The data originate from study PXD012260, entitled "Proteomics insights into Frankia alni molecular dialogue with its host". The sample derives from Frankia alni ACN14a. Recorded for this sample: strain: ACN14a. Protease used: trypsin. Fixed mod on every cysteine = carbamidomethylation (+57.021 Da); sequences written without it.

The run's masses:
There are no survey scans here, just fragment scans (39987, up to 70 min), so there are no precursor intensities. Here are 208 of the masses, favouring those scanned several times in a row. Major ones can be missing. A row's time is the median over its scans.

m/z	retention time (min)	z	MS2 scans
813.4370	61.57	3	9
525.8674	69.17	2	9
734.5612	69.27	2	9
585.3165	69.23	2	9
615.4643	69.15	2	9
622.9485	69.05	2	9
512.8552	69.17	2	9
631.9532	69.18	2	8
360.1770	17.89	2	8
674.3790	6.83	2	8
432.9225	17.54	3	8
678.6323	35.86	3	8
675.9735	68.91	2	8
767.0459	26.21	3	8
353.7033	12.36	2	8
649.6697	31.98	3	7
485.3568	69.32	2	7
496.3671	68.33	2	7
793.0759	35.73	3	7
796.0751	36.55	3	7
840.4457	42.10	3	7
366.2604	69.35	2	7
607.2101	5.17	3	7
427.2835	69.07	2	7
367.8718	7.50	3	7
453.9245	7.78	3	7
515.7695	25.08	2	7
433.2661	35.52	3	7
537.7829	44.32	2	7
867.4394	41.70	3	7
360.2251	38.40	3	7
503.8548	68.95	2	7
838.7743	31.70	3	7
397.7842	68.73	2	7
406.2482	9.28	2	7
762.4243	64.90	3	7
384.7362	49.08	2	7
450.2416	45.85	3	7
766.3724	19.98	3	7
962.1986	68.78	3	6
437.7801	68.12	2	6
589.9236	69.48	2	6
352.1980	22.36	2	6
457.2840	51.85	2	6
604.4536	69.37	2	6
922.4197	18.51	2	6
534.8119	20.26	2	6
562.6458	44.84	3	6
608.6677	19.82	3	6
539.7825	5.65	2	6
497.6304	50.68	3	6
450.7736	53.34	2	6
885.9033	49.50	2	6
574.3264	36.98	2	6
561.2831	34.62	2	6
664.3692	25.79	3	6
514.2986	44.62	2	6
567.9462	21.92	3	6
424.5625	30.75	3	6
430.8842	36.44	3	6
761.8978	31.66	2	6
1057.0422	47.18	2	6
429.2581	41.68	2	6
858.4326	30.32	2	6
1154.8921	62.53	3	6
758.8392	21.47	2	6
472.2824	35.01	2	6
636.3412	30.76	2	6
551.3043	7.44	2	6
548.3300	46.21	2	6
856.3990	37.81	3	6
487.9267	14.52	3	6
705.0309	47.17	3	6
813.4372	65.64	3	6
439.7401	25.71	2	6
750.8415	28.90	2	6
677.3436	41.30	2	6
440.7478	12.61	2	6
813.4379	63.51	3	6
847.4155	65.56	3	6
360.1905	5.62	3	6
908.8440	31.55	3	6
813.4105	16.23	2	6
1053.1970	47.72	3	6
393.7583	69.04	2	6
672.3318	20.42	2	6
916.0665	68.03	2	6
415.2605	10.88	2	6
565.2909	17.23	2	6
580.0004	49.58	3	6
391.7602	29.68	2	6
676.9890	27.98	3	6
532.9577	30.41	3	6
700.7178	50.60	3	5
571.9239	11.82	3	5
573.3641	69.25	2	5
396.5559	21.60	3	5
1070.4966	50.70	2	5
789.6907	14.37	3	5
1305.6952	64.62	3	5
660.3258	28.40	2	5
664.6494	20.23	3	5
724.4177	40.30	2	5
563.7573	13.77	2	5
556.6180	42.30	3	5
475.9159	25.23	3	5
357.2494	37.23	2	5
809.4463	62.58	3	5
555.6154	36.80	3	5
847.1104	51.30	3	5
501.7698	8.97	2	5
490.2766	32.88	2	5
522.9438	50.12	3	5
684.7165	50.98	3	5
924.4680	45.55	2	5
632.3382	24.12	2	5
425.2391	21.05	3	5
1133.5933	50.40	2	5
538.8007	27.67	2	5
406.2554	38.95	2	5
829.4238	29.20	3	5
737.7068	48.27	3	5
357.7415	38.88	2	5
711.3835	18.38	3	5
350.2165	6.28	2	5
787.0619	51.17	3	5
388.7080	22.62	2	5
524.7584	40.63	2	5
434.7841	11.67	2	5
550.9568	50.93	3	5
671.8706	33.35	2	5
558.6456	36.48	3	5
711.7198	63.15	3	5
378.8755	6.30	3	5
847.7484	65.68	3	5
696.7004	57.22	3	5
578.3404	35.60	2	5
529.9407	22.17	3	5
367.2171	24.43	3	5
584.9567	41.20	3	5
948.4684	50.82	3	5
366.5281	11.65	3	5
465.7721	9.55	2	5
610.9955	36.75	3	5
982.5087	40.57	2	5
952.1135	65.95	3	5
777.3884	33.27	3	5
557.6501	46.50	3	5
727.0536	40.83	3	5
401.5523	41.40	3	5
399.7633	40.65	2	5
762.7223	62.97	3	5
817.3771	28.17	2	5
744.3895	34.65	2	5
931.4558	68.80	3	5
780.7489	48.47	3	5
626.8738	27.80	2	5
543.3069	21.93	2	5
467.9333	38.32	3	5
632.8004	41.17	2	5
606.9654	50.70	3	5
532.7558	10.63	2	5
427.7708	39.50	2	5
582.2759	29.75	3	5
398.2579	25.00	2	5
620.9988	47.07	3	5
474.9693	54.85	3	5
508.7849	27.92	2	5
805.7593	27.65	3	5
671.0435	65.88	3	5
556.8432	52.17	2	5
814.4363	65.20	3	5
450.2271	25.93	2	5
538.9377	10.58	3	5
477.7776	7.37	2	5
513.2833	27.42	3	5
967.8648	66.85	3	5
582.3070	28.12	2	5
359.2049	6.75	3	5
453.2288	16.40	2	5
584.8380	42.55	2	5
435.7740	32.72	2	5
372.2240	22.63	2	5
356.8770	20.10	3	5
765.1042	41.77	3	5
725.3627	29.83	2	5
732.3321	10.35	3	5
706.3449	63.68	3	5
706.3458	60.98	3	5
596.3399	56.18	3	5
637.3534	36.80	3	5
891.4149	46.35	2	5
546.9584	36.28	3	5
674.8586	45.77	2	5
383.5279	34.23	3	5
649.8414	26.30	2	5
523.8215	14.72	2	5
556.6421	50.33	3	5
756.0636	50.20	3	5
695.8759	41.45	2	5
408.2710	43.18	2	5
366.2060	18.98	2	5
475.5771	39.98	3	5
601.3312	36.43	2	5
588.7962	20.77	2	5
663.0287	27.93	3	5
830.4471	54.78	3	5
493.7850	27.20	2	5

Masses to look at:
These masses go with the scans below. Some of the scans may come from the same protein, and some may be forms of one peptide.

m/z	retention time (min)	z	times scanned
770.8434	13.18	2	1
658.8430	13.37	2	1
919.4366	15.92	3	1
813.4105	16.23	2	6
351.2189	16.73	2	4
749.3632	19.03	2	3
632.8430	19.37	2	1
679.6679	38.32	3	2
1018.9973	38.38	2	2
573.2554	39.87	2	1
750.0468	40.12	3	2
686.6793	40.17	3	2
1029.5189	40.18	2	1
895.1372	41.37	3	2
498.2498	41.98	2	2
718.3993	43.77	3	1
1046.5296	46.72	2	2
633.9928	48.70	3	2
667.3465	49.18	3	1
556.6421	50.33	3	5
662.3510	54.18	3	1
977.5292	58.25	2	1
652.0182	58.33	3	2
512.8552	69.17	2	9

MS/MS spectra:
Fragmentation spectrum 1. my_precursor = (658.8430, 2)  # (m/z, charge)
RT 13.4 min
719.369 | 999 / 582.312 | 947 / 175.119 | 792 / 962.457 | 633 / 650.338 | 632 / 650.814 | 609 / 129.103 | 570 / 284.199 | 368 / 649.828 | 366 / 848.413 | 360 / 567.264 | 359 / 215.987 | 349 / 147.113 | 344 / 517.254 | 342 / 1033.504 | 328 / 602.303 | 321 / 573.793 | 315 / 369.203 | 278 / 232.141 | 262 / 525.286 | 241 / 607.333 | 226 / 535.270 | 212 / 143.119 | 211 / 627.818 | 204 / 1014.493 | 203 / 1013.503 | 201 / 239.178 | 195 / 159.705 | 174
Top candidate: IGLANEHGGVHGR (99%)
Peak identities: 719.369 y7, 582.312 y6, 175.119 y1, 962.457 y9, 650.338 p-NH3^2, 284.199 b3, 848.413 y8, 517.254 y10^2, 1033.504 y10, 602.303 y12^2, 573.793 y11^2, 369.203 y3, 232.141 y2, 525.286 y5, 143.119 a2

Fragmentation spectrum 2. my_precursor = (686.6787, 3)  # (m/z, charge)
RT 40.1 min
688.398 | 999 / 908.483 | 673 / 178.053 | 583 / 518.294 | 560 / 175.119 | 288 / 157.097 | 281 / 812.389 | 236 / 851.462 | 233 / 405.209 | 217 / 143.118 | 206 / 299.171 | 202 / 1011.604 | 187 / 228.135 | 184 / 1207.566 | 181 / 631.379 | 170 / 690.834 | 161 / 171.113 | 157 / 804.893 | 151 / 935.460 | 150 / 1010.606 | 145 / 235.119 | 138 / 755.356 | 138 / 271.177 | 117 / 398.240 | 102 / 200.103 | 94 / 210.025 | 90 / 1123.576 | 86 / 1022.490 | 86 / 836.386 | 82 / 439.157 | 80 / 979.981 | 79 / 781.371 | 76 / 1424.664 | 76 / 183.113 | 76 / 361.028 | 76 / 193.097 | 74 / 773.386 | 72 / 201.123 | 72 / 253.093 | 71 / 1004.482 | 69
Top candidate: VGAAVVHDADSQGYGILTER (99%)
Peak identities: 688.398 y6, 908.483 y8, 518.294 y4, 175.119 y1, 157.097 b2, 851.462 y7, 405.209 y3, 143.118 AV-CO internal, 299.171 b4, 228.135 b3, 1207.566 b13, 631.379 y5, 171.113 AV internal, 935.460 b10, 271.177 a4, 398.240 b5, 200.103 GAA internal, 1123.576 y10, 1022.490 b11, 439.157 HDAD internal, 979.981 y19^2, 781.371 y14^2, 1424.664 y13, 253.093 HD internal, 1004.482 b11-H2O

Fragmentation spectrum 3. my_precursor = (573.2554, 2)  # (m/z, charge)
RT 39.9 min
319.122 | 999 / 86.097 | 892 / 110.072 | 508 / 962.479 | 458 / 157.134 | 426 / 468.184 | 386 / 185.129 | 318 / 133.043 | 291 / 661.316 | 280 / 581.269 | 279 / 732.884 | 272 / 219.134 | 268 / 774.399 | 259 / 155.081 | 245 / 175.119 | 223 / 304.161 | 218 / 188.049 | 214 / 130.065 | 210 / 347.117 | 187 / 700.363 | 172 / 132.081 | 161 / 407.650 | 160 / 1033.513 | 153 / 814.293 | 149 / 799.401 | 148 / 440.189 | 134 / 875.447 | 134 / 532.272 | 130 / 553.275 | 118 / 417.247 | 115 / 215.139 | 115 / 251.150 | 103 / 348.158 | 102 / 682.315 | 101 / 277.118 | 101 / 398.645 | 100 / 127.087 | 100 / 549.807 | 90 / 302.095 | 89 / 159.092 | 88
Top candidate: CWSDQHITV (90%)
Peak identities: 319.122 a2, 86.097 immonium L/I, 110.072 immonium H, 468.184 SDQH internal, 133.043 a1, 219.134 y2, 347.117 b2, 407.650 b6^2, 814.293 b6, 799.401 y7, 398.645 b6-H2O^2, 159.092 immonium W
Probably co-isolated: LASTLEDLER/2 at m/z 573.80, with 175.119 y1, 185.129 b2, 304.161 y2, 417.247 y3, 532.272 y4, 661.316 y5, 774.399 y6, 875.447 y7, 962.479 y8, 1033.513 y9

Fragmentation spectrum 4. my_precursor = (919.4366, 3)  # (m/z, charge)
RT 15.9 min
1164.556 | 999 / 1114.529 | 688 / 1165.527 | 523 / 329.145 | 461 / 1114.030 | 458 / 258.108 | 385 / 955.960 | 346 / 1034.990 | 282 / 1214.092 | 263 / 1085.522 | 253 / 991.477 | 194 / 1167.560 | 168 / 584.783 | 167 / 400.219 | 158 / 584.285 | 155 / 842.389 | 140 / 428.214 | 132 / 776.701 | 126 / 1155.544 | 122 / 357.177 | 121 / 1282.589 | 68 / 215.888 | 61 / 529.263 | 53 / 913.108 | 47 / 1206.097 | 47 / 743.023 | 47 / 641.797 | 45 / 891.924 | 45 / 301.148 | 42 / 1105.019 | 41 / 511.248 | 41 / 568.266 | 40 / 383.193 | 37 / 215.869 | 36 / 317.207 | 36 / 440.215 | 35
Top candidate: AADAVTGTSAGAVTGKDDGAGEGRPSGSHR with an M+1 precursor (90%)
Peak identities: 1164.556 y25^2, 1114.529 y24^2+i, 329.145 b4, 1114.030 y24^2, 258.108 b3, 955.960 y20^2, 1034.990 y22^2, 1214.092 y26^2, 1085.522 y23^2, 991.477 y21^2, 1167.560 y12, 584.783 y12^2+i, 400.219 a5, 584.285 y12^2, 842.389 y17^2, 428.214 b5, 357.177 ADAV internal, 1282.589 y13, 529.263 b6, 913.108 p-H2O^3, 641.797 y13^2, 891.924 y18^2, 301.148 a4, 1105.019 y24-H2O^2, 511.248 b6-H2O, 568.266 b7-H2O

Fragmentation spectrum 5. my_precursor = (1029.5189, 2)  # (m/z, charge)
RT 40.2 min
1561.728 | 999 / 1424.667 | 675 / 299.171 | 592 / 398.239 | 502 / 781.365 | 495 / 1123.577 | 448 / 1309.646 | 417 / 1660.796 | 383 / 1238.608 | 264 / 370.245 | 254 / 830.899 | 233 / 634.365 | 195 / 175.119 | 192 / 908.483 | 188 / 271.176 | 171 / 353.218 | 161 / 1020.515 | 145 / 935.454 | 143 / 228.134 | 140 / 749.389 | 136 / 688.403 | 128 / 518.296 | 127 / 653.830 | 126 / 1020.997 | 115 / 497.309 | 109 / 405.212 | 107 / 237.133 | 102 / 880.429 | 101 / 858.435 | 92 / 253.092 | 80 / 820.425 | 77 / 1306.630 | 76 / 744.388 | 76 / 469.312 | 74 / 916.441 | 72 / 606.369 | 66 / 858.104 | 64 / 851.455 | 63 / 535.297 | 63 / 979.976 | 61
Same neutral mass as scan 2, at another charge and at about the same time. The peaks in common include that scan's y4, y6, y7, y8, y10, y13, y14^2 and y19^2.
Top candidate: VGAAVVHDADSQGYGILTER (99%)
Peak identities: 1561.728 y14, 1424.667 y13, 299.171 b4, 398.239 b5, 781.365 y14^2, 1123.577 y10, 1309.646 y12, 1660.796 y15, 1238.608 y11, 370.245 a5, 830.899 y15^2, 634.365 b7, 175.119 y1, 908.483 y8, 271.176 a4, 1020.515 p-H2O^2, 935.454 b10, 228.134 b3, 749.389 b8, 688.403 y6, 518.296 y4, 1020.997 p-NH3^2, 497.309 b6, 405.212 y3, 237.133 VH internal, 880.429 y16^2, 253.092 HD internal, 820.425 b9, 469.312 a6, 606.369 a7, 851.455 y7, 979.976 y19^2

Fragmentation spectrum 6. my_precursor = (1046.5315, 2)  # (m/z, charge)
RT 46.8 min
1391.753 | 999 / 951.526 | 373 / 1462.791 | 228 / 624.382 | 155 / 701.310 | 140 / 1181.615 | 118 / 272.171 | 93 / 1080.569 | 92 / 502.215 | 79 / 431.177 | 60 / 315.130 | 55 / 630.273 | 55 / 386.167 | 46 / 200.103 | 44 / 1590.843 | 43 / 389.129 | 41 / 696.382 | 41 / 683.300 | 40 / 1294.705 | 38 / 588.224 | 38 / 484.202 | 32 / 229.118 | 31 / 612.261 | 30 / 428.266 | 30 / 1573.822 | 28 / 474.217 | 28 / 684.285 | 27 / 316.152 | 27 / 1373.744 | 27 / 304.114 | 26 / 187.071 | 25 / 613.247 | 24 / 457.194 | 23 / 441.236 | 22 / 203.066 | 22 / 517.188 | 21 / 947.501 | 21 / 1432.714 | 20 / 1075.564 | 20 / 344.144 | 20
Top candidate: SDIDAQAPLTEPTEPVGVPR (99%)
Peak identities: 1391.753 y13, 951.526 y9, 1462.791 y14, 624.382 y6, 701.310 b7, 1181.615 y11, 272.171 y2, 1080.569 y10, 502.215 b5, 431.177 b4, 315.130 DAQ internal, 630.273 b6, 386.167 DAQA internal, 200.103 AQ internal, 1590.843 y15, 696.382 y13^2, 683.300 b7-H2O, 1294.705 y12, 484.202 b5-H2O, 229.118 DI internal, 612.261 b6-H2O, 428.266 y4, 1573.822 y15-NH3, 474.217 a5, 684.285 b7-NH3, 316.152 b3, 1373.744 y13-H2O, 187.071 DA internal, 613.247 b6-NH3, 457.194 EPTE internal, 441.236 PLTE internal, 203.066 b2, 344.144 DID internal

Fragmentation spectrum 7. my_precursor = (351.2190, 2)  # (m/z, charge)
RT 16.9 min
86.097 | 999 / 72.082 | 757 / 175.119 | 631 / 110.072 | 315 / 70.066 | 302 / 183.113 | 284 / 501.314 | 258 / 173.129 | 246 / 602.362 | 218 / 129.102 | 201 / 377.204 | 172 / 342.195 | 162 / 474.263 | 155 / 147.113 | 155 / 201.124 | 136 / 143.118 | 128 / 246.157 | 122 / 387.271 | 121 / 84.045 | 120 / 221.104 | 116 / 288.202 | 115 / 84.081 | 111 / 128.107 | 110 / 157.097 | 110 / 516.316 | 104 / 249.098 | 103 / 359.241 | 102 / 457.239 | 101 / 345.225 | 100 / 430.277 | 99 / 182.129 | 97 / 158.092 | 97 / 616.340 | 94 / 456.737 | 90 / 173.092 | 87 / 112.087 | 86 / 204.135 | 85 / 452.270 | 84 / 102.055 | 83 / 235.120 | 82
Top candidate: VTAALAR (95%)
Peak identities: 86.097 immonium L/I, 72.082 immonium V, 175.119 y1, 183.113 b2-H2O, 501.314 y5, 173.129 a2, 602.362 y6, 201.124 b2, 246.157 y2, 359.241 y3, 430.277 y4, 158.092 y1-NH3, 173.092 TA internal, 112.087 immonium R-NH3

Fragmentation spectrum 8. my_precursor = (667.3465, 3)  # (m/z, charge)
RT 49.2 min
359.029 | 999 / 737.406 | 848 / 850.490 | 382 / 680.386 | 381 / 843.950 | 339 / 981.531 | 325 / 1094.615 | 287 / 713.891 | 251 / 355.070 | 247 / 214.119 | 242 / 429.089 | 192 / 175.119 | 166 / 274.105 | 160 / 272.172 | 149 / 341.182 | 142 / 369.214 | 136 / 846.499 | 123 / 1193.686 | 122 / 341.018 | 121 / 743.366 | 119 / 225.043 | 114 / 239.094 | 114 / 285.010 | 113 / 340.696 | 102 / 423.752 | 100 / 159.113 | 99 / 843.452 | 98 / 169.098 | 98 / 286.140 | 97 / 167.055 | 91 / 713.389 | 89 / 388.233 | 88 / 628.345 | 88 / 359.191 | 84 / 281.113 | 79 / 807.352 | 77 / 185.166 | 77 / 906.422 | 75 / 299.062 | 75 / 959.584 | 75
Top candidate: VSEGM[+15.9949]SSLVLMIGPGHTLR (90%)
Peak identities: 737.406 y7, 850.490 y8, 680.386 y6, 981.531 y9, 1094.615 y10, 175.119 y1, 274.105 SEG internal, 1193.686 y11, 340.696 y6^2, 159.113 a2, 169.098 b2-H2O, 807.352 b8, 906.422 b9

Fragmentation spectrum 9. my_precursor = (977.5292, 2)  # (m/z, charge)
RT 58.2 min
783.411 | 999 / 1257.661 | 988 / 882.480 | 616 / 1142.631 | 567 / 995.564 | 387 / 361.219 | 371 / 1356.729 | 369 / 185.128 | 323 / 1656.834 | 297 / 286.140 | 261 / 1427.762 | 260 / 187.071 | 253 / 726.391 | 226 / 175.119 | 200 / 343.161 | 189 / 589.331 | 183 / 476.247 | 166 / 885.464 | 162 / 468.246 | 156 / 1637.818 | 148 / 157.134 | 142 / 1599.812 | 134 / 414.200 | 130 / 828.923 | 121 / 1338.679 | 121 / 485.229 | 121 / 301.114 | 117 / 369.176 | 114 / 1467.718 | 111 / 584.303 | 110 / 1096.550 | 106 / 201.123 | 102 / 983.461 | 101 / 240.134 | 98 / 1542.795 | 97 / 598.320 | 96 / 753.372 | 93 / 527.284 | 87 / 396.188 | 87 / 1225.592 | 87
Top candidate: LALGGDAVDFLVGHLDSVR (90%)
Peak identities: 783.411 y7, 1257.661 y11, 882.480 y8, 1142.631 y10, 995.564 y9, 361.219 y3, 1356.729 y12, 185.128 b2, 1656.834 y16, 1427.762 y13, 726.391 y6, 175.119 y1, 343.161 LGGD internal, 589.331 y5, 476.247 y4, 885.464 y17^2, 157.134 a2, 1599.812 y15, 828.923 y16^2, 301.114 GGDA internal, 1542.795 y14, 598.320 b7, 527.284 b6
Probably co-isolated: EGVVTVEESNTFGLELELTEGMRFDK/3 at m/z 977.14, with 187.071 b2, 286.140 b3, 753.372 y6, 983.461 y8, 1096.550 y9, 1225.592 y10, 1338.679 y11, 1467.718 y12, 1637.818 y14

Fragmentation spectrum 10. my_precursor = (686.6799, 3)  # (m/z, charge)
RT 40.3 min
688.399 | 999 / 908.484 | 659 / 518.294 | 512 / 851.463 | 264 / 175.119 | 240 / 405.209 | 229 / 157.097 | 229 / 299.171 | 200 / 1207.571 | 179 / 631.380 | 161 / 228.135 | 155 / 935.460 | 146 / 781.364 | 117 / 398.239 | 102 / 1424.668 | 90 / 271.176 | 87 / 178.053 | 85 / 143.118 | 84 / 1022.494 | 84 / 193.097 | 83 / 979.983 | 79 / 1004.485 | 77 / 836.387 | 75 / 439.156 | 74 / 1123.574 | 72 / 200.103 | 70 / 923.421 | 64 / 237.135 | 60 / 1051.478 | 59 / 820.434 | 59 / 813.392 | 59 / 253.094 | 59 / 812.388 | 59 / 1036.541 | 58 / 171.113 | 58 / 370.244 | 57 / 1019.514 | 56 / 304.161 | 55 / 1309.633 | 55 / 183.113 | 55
The same precursor as scan 2 and at about the same time. Recurring here: that scan's y5, y6, y7, y8, y10, y13, y14^2 and y19^2.
Top candidate: VGAAVVHDADSQGYGILTER (99%)
Peak identities: 688.399 y6, 908.484 y8, 518.294 y4, 851.463 y7, 175.119 y1, 405.209 y3, 157.097 b2, 299.171 b4, 1207.571 b13, 631.380 y5, 228.135 b3, 935.460 b10, 781.364 y14^2, 398.239 b5, 1424.668 y13, 271.176 a4, 143.118 AV-CO internal, 1022.494 b11, 979.983 y19^2, 1004.485 b11-H2O, 439.156 HDAD internal, 1123.574 y10, 200.103 GAA internal, 237.135 VH internal, 820.434 b9, 253.094 HD internal, 1036.541 y9, 171.113 AV internal, 370.244 a5, 1019.514 y9-NH3, 304.161 y2, 1309.633 y12

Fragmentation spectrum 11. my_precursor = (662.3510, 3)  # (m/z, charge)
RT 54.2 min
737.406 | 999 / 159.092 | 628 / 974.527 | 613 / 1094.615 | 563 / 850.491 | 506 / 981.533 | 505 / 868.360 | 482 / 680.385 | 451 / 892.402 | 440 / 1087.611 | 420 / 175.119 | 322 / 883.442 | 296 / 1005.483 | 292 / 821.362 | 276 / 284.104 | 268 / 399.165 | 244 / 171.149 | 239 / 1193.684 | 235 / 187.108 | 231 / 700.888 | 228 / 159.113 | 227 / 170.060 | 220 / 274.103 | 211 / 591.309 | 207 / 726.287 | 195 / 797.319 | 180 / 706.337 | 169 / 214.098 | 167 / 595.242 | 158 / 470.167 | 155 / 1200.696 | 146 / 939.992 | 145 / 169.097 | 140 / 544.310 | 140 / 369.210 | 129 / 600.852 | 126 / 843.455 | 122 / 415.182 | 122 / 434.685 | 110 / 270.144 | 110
Top candidate: VSEGMSSLVLMIGPGHTLR with an M+1 precursor (90%)
Peak identities: 737.406 y7, 1094.615 y10, 850.491 y8, 981.533 y9, 680.385 y6, 175.119 y1, 1193.684 y11, 187.108 b2, 159.113 a2, 274.103 SEG internal, 169.097 b2-H2O, 369.210 y7^2

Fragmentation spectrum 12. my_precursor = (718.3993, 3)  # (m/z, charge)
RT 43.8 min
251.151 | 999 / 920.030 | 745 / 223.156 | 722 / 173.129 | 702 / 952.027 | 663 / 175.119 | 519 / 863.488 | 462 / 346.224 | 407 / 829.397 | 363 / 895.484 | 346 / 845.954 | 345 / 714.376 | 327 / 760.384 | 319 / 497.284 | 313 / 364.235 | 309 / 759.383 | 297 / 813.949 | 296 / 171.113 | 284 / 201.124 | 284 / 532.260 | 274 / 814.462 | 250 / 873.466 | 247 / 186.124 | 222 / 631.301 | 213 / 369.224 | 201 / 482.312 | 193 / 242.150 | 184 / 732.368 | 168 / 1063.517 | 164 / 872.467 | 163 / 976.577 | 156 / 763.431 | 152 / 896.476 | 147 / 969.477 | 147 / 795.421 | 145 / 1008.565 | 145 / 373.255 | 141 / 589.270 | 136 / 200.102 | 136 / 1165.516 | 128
Top candidate: HLIVTSGGGVAGILSM[+15.9949]RDVVR (90%)
Peak identities: 251.151 b2, 920.030 y19-CH4SO^2, 223.156 a2, 952.027 y19^2, 175.119 y1, 863.488 y18-CH4SO^2, 346.224 b3-H2O, 895.484 y18^2, 845.954 y17^2, 364.235 b3, 813.949 y17-CH4SO^2, 242.150 AGI internal, 763.431 y16-CH4SO^2, 795.421 y16^2, 1008.565 y20^2, 373.255 y3

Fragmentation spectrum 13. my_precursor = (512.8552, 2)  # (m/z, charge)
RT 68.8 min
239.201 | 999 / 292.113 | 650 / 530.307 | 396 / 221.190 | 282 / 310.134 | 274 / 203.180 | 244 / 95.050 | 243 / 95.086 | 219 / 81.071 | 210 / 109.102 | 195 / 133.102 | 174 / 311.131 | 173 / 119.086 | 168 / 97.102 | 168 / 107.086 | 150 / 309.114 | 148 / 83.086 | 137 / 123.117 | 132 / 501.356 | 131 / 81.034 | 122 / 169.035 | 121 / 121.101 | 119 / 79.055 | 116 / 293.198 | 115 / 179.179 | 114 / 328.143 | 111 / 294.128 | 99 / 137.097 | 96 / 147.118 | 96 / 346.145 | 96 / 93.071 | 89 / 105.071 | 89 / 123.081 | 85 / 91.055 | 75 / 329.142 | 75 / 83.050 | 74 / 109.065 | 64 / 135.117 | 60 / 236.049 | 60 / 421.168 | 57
Top candidate: no peptide assigned

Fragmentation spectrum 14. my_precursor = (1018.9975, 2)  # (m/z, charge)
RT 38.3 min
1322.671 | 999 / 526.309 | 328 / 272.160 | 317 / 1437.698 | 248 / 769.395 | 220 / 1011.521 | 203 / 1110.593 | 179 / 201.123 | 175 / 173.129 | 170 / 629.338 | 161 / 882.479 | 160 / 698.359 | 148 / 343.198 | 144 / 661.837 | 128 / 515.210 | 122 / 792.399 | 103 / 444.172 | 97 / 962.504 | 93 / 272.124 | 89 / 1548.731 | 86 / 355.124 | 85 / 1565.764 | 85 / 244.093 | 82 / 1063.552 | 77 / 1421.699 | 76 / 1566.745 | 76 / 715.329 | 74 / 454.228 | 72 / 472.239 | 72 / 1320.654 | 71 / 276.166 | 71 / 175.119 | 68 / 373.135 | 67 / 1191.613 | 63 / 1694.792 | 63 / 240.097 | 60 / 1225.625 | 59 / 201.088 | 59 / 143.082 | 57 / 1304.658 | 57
Top candidate: SIAAEQDPDVEIAGDHLTR (99%)
Peak identities: 1322.671 y12, 526.309 y4, 272.160 b3, 1437.698 y13, 769.395 y7, 1011.521 y9, 1110.593 y10, 201.123 b2, 173.129 a2, 882.479 y8, 698.359 y6, 343.198 b4, 661.837 y12^2, 444.172 AEQD internal, 272.124 AAE internal, 1548.731 y14-NH3, 355.124 EQD-H2O internal, 1565.764 y14, 244.093 QD internal, 715.329 b7, 454.228 b5-H2O, 472.239 b5, 276.166 y2, 175.119 y1, 373.135 EQD internal, 1694.792 y15, 1225.625 y11, 201.088 AE internal, 143.082 AA internal, 1304.658 y12-H2O

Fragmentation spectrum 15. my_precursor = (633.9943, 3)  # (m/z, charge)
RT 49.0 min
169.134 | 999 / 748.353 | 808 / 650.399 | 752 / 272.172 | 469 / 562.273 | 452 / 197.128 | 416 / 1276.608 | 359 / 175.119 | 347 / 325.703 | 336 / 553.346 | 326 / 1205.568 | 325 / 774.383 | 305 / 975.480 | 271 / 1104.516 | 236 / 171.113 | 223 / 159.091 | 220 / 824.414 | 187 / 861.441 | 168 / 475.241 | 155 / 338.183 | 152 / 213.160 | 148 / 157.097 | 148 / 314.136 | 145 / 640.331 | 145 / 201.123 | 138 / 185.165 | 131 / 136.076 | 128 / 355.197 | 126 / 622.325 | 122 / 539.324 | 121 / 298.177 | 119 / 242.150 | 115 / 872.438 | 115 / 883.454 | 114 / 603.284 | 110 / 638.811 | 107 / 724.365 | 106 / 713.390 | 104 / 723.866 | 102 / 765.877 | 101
Top candidate: GVPVTGIATENIWSHYR (99%)
Peak identities: 169.134 VP-CO internal, 748.353 y5, 562.273 y4, 197.128 VP internal, 1276.608 y10, 175.119 y1, 1205.568 y9, 774.383 y13^2, 975.480 y7, 1104.516 y8, 171.113 GI internal, 159.091 immonium W, 861.441 y6, 475.241 y3, 338.183 y2, 157.097 b2, 201.123 VT internal, 136.076 immonium Y, 355.197 PVTG internal, 298.177 PVT internal, 242.150 GIA internal, 872.438 y15^2, 603.284 y9^2, 638.811 y10^2, 724.365 y12^2+i, 723.866 y12^2, 765.877 y13-NH3^2

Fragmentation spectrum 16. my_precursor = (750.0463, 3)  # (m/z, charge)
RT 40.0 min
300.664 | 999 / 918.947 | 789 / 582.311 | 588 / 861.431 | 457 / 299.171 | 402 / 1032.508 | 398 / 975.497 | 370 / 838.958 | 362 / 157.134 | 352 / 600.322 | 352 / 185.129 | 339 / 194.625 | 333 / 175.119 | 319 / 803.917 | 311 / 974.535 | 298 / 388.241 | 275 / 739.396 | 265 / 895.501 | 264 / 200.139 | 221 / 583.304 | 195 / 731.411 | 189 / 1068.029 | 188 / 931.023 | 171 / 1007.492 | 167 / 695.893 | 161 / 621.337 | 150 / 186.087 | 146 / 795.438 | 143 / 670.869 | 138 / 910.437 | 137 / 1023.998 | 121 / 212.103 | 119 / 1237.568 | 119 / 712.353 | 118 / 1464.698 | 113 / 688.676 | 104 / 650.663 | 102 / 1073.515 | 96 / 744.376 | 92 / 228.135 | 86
Top candidate: LANLDDEHVLALQTDPDGRR (99%)
Peak identities: 300.664 y5^2, 918.947 y16^2, 582.311 y5-H2O, 861.431 y15^2, 299.171 b3, 1032.508 y18^2, 975.497 y17^2, 157.134 a2, 600.322 y5, 185.129 b2, 194.625 y3^2, 175.119 y1, 803.917 y14^2, 388.241 y3, 739.396 y13^2, 200.139 NL-CO internal, 1068.029 y19^2, 621.337 y11^2, 186.087 AN internal, 670.869 y12^2, 910.437 y16-NH3^2, 1023.998 y18-NH3^2, 712.353 y19^3, 688.676 y18^3, 650.663 y17^3, 744.376 p-NH3^3, 228.135 NL internal

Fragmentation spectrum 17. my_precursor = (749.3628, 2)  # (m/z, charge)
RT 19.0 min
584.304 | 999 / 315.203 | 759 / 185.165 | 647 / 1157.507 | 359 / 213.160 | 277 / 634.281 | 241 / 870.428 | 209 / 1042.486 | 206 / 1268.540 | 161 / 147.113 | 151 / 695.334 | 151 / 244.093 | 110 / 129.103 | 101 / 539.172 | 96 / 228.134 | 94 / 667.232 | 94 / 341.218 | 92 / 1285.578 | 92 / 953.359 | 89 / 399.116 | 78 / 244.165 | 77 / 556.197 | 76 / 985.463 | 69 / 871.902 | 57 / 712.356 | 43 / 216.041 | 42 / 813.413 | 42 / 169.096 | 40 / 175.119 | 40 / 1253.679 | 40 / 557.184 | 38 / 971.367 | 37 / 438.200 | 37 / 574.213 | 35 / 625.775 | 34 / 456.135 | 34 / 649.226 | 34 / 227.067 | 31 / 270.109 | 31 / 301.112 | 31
Top candidate: LVQDGDGTQPGDPAK (99%)
Peak identities: 584.304 y6, 315.203 y3, 185.165 a2, 1157.507 y12, 213.160 b2, 634.281 y13-H2O^2, 870.428 y9, 1042.486 y11, 1268.540 y13-NH3, 147.113 y1, 695.334 y7-NH3, 244.093 QD internal, 129.103 y1-H2O, 228.134 VQ internal, 341.218 b3, 1285.578 y13, 985.463 y10, 712.356 y7, 813.413 y8, 169.096 PA internal, 438.200 PGDPA internal, 270.109 PGD internal, 301.112 QDG internal

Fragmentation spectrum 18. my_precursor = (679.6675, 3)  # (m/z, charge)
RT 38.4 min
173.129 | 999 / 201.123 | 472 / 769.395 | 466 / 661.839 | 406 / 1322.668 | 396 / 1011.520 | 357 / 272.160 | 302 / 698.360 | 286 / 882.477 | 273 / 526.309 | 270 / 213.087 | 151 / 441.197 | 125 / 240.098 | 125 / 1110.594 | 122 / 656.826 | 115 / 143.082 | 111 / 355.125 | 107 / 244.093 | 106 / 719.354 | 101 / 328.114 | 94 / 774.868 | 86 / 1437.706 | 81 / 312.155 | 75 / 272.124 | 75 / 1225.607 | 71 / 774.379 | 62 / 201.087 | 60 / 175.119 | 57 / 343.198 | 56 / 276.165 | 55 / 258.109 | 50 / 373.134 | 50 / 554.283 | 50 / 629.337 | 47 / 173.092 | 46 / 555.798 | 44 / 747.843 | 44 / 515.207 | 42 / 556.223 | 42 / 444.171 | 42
Same neutral mass as scan 14, in a different charge state and at about the same time. The peaks in common include scan 14's y7, y8, y9, y10, y11, y12, y12^2 and y13.
Top candidate: SIAAEQDPDVEIAGDHLTR (99%)
Peak identities: 173.129 a2, 201.123 b2, 769.395 y7, 661.839 y12^2, 1322.668 y12, 1011.520 y9, 272.160 b3, 698.360 y6, 882.477 y8, 526.309 y4, 213.087 DP internal, 441.197 PDVE internal, 240.098 EQ-H2O internal, 1110.594 y10, 143.082 AA internal, 355.125 EQD-H2O internal, 244.093 QD internal, 719.354 y13^2, 328.114 DPD internal, 774.868 y14-NH3^2, 1437.706 y13, 312.155 PDV internal, 272.124 AAE internal, 1225.607 y11, 774.379 y14-H2O^2, 201.087 AE internal, 175.119 y1, 343.198 b4, 276.165 y2, 258.109 EQ internal, 373.134 EQD internal, 554.283 PDVEI internal, 173.092 AE-CO internal, 555.798 y10^2, 444.171 AEQD internal

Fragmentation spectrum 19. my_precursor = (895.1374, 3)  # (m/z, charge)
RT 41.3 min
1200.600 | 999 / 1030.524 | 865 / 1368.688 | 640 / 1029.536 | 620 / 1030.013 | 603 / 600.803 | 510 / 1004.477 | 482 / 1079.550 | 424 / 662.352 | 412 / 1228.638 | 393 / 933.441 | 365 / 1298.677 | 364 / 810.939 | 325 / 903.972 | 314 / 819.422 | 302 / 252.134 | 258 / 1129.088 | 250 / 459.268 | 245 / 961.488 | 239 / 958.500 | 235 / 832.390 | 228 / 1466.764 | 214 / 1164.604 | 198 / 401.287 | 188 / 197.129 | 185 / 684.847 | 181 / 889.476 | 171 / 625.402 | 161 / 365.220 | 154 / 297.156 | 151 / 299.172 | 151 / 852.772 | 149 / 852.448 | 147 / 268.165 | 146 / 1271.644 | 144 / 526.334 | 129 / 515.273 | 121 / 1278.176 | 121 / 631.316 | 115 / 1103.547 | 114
Top candidate: KVGAAVVHDADSQGYGILTERDILR (90%)
Peak identities: 1030.524 y18^2+i, 1030.013 y18^2, 1079.550 y19^2, 1228.638 y23^2, 810.939 y14^2, 903.972 y16^2, 819.422 y23^3, 1129.088 y20^2, 961.488 y17^2, 1164.604 y21^2, 401.287 y3, 889.476 p-NH3^3, 625.402 b7, 299.172 VGAA internal, 852.448 y24^3, 268.165 b3-NH3, 526.334 b6, 1278.176 y24^2, 631.316 b13-NH3^2

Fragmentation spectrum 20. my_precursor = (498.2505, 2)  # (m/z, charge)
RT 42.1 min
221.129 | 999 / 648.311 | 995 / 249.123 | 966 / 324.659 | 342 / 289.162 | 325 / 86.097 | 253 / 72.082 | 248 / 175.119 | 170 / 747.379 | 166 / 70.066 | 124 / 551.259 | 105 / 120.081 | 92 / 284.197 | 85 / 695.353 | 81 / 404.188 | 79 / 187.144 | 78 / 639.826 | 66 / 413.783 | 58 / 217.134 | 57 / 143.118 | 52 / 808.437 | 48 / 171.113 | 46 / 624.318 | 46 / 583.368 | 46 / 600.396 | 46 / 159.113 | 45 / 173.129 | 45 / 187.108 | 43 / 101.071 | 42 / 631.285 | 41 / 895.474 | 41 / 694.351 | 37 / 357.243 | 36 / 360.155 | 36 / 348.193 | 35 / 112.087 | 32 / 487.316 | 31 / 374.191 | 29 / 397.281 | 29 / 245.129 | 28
Top candidate: TFVPFDGGR (99%)
Peak identities: 221.129 a2, 648.311 y6, 249.123 b2, 324.659 y6^2, 289.162 y3, 72.082 immonium V, 175.119 y1, 747.379 y7, 70.066 immonium P, 551.259 y5, 120.081 immonium F, 404.188 y4, 217.134 PF-CO internal, 631.285 y6-NH3, 360.155 PFD internal, 348.193 b3, 112.087 immonium R-NH3, 374.191 y7^2, 245.129 PF internal

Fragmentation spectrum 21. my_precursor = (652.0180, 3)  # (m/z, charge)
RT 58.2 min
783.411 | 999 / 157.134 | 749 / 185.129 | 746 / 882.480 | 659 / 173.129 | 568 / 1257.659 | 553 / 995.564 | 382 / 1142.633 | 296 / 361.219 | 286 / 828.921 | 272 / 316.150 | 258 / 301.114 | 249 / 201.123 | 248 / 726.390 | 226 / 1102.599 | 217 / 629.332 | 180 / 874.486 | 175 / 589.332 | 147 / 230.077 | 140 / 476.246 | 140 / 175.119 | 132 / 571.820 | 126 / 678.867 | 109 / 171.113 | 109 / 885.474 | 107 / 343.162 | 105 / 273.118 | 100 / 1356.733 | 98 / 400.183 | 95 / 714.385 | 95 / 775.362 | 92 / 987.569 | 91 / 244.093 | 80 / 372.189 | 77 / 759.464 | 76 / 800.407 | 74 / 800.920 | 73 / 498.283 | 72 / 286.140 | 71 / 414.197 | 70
The same neutral mass as scan 9, in a different charge state and at about the same time. Shared peaks include scan 9's y6, y7, y8, y9, y10, y11, y12 and y16^2.
Top candidate: LALGGDAVDFLVGHLDSVR (99%)
Peak identities: 783.411 y7, 157.134 a2, 185.129 b2, 882.480 y8, 1257.659 y11, 995.564 y9, 1142.633 y10, 361.219 y3, 828.921 y16^2, 301.114 GGDA internal, 726.390 y6, 629.332 y11^2, 589.332 y5, 230.077 GGD internal, 476.246 y4, 175.119 y1, 571.820 y10^2, 678.867 y12^2, 171.113 LG internal, 343.162 LGGD internal, 1356.733 y12, 714.385 y13^2, 244.093 GDA internal, 800.407 y15^2, 498.283 y9^2, 286.140 DAV internal
Probably co-isolated: SLDLDSIIAEVK/2 at m/z 651.86, with 201.123 b2, 316.150 b3, 759.464 y7, 874.486 y8, 987.569 y9, 1102.599 y10

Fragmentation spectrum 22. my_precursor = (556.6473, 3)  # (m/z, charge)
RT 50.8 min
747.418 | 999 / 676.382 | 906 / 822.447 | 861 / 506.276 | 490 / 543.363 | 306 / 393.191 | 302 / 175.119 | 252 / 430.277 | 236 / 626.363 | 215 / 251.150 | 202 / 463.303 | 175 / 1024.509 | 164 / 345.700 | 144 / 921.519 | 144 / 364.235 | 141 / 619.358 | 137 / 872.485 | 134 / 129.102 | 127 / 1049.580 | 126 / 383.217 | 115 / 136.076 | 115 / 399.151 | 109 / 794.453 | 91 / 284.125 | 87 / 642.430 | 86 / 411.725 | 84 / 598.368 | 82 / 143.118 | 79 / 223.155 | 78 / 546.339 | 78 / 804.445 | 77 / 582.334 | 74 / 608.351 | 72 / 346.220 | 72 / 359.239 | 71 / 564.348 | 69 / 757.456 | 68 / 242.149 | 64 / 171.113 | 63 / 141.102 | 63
Compared with scan 12, the neutral mass is about 485.26 Da lighter. Shared peaks include that scan's b2, b3 and y1.
Top candidate: HLIVTSGGGVAGILSMR (99%)
Peak identities: 747.418 y7, 676.382 y6, 822.447 b9, 506.276 y4, 393.191 y3, 175.119 y1, 251.150 b2, 463.303 b4, 345.700 b7-H2O^2, 921.519 b10, 364.235 b3, 619.358 y5, 1049.580 b12, 383.217 b8^2, 794.453 a9, 411.725 b9^2, 143.118 VA-CO internal, 223.155 a2, 546.339 b5-H2O, 346.220 b3-H2O, 564.348 b5, 242.149 AGI internal, 171.113 VA internal

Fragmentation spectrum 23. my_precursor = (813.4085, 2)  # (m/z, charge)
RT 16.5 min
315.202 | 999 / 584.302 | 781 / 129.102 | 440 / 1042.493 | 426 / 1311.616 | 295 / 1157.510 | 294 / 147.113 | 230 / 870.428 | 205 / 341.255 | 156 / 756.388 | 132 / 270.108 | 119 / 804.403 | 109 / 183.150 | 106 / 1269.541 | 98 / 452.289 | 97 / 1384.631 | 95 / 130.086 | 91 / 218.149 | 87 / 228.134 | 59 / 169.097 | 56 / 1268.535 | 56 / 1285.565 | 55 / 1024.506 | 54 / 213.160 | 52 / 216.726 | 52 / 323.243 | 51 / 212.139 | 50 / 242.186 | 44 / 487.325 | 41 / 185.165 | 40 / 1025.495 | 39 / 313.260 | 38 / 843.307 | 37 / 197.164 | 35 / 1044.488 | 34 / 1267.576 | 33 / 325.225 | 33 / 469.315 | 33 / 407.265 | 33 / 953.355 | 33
Relative to scan 17, this peptide measures about 128.09 Da heavier. The peaks in common include scan 17's y1, y3, y6, y9, y12 and y13. Shifted by that mass: scan 17's b2 to 341.255 (b3 here), b3 to 469.315 (b4 here).
Top candidate: KLVQDGDGTQPGDPAK (99%)
Peak identities: 315.202 y3, 584.302 y6, 129.102 y1-H2O, 1311.616 b13, 1157.510 y12, 147.113 y1, 870.428 y9, 341.255 b3, 756.388 b7, 270.108 PGD internal, 804.403 p-H2O^2, 452.289 b4-NH3, 1384.631 y14, 130.086 y1-NH3, 218.149 y2, 228.134 VQ internal, 169.097 PA internal, 1268.535 y13-NH3, 1285.565 y13, 1024.506 b10-H2O, 213.160 LV internal, 323.243 b3-H2O, 242.186 b2, 185.165 LV-CO internal, 1025.495 b10-NH3, 313.260 a3, 469.315 b4

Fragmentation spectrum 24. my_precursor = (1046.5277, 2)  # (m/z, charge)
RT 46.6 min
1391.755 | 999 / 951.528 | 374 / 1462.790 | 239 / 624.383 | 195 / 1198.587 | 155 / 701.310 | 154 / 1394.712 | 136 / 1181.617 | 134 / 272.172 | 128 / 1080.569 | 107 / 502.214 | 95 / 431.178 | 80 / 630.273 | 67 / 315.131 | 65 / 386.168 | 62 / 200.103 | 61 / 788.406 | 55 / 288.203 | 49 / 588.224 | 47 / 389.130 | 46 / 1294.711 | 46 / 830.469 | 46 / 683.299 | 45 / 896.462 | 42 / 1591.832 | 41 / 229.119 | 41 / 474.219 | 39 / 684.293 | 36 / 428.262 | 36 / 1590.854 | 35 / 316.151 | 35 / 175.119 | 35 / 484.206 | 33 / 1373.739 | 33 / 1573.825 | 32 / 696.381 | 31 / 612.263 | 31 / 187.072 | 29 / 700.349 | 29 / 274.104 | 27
The same precursor as scan 6 and at about the same time. Shared peaks include that scan's y9, y10, y11, y12, y13, y13^2, y14 and y15.
Top candidate: SDIDAQAPLTEPTEPVGVPR (99%)
Peak identities: 1391.755 y13, 951.528 y9, 1462.790 y14, 624.383 y6, 701.310 b7, 1181.617 y11, 272.172 y2, 1080.569 y10, 502.214 b5, 431.178 b4, 630.273 b6, 315.131 DAQ internal, 386.168 DAQA internal, 200.103 AQ internal, 1294.711 y12, 683.299 b7-H2O, 229.119 DI internal, 474.219 a5, 428.262 y4, 1590.854 y15, 316.151 b3, 175.119 y1, 484.206 b5-H2O, 1373.739 y13-H2O, 1573.825 y15-NH3, 696.381 y13^2, 612.263 b6-H2O, 187.072 DA internal

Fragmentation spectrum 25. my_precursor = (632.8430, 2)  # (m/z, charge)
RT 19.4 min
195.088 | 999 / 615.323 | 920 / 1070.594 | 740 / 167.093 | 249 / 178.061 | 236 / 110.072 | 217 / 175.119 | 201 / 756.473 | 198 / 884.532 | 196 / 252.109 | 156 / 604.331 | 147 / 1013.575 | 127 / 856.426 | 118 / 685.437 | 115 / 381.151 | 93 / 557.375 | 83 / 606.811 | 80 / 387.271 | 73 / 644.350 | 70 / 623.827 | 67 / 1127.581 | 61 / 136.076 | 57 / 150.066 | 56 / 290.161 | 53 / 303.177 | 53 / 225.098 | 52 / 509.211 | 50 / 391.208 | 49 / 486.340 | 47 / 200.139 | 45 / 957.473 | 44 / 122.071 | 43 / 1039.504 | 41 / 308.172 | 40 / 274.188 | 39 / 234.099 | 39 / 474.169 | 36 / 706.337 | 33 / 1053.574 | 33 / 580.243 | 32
Top candidate: GHGEQAQAVLVR (99%)
Peak identities: 195.088 b2, 1070.594 y10, 167.093 a2, 110.072 immonium H, 175.119 y1, 756.473 y7, 884.532 y8, 252.109 b3, 604.331 y11^2, 1013.575 y9, 685.437 y6, 381.151 b4, 557.375 y5, 387.271 y3, 509.211 b5, 486.340 y4, 274.188 y2, 234.099 b3-H2O, 1053.574 y10-NH3, 580.243 b6
Probably co-isolated: HGLTPDGQVGQR/2 at m/z 632.82, with 303.177 y2, 308.172 b3, 644.350 y6, 856.426 y8, 957.473 y9, 1127.581 y11

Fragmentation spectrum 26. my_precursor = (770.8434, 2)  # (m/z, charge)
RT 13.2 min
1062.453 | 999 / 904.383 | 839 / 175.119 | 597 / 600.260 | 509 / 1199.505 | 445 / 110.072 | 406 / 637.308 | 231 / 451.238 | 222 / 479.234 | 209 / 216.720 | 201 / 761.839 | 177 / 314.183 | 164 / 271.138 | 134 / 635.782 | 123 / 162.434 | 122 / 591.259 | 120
Top candidate: AGAAAHGTPEEVCDR (90%)
Peak identities: 1062.453 y9, 904.383 y7, 175.119 y1, 600.260 y10^2, 1199.505 y10, 110.072 immonium H, 637.308 b8, 451.238 a6, 479.234 b6, 761.839 p-H2O^2, 271.138 b4, 635.782 y11^2, 591.259 y10-H2O^2

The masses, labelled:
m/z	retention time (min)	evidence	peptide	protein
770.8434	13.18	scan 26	AGAAAHGTPEEVCDR	protein-serine/threonine phosphatase (Q0RIW8)
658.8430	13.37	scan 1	IGLANEHGGVHGR	Leucine-binding protein domain-containing protein (Q0RL98)
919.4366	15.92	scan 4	AADAVTGTSAGAVTGKDDGAGEGRPSGSHR with an M+1 precursor	protein-serine/threonine phosphatase (Q0RIW8)
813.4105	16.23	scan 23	KLVQDGDGTQPGDPAK	3-ketoacyl-acyl carrier protein oxidoreductase (Partial match) (Q0RJM7)
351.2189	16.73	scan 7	VTAALAR	protein-serine/threonine phosphatase (Q0RIW8)
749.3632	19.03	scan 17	LVQDGDGTQPGDPAK	3-ketoacyl-acyl carrier protein oxidoreductase (Partial match) (Q0RJM7)
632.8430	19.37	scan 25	GHGEQAQAVLVR	Uncharacterized protein (Q0RMX8)
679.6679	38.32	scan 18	SIAAEQDPDVEIAGDHLTR	CBS domain-containing protein (Q0RDJ7)
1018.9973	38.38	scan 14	SIAAEQDPDVEIAGDHLTR	CBS domain-containing protein (Q0RDJ7)
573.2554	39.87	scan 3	CWSDQHITV	CBS domain-containing protein (Q0RDJ7)
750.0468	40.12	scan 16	LANLDDEHVLALQTDPDGRR	Uncharacterized protein (Q0RMX8)
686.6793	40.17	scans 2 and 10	VGAAVVHDADSQGYGILTER	CBS domain-containing protein (Q0RDJ7)
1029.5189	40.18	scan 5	VGAAVVHDADSQGYGILTER	CBS domain-containing protein (Q0RDJ7)
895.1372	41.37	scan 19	KVGAAVVHDADSQGYGILTERDILR	CBS domain-containing protein (Q0RDJ7)
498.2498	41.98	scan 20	TFVPFDGGR	Uncharacterized protein (Q0RMX8)
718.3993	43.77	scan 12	HLIVTSGGGVAGILSM[+15.9949]RDVVR	CBS domain-containing protein (Q0RDJ7)
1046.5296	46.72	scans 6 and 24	SDIDAQAPLTEPTEPVGVPR	Uncharacterized protein (Q0RMX8)
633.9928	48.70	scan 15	GVPVTGIATENIWSHYR	Leucine-binding protein domain-containing protein (Q0RL98)
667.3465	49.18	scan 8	VSEGM[+15.9949]SSLVLMIGPGHTLR	CBS domain-containing protein (Q0RDJ7)
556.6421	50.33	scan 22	HLIVTSGGGVAGILSMR	CBS domain-containing protein (Q0RDJ7)
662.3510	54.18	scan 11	VSEGMSSLVLMIGPGHTLR with an M+1 precursor	CBS domain-containing protein (Q0RDJ7)
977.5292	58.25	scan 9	LALGGDAVDFLVGHLDSVR	3-ketoacyl-acyl carrier protein oxidoreductase (Partial match) (Q0RJM7)
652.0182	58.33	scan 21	LALGGDAVDFLVGHLDSVR	3-ketoacyl-acyl carrier protein oxidoreductase (Partial match) (Q0RJM7)
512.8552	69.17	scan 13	unknown	-

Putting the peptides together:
- Scans 1 and 15: 2 peptides of Leucine-binding protein domain-containing protein (FRAAL3063, Q0RL98). These scans cover residues 28-40 and 90-106 of its 360 residues.
- Scans 2, 3, 5, 8, 10, 11, 12, 14, 18, 19 and 22: 7 peptides of CBS domain-containing protein (FRAAL5840, Q0RDJ7). These scans cover residues 3-21, 31-74 and 99-128 of its 128 residues.
- Scans 4, 7 and 26: 3 peptides of protein-serine/threonine phosphatase (FRAAL3904, Q0RIW8). These scans cover residues 129-158, 409-415 and 928-942 of its 965 residues.
- Scans 6, 16, 20, 24 and 25: 4 peptides of Uncharacterized protein (FRAAL2469, Q0RMX8). These scans cover residues 96-107, 233-241, 309-328 and 339-358 of its 368 residues.
- Scans 9, 17, 21 and 23: 3 peptides of 3-ketoacyl-acyl carrier protein oxidoreductase (Partial match) (FRAAL3642, Q0RJM7). These scans cover residues 335-350 and 368-386 of its 404 residues.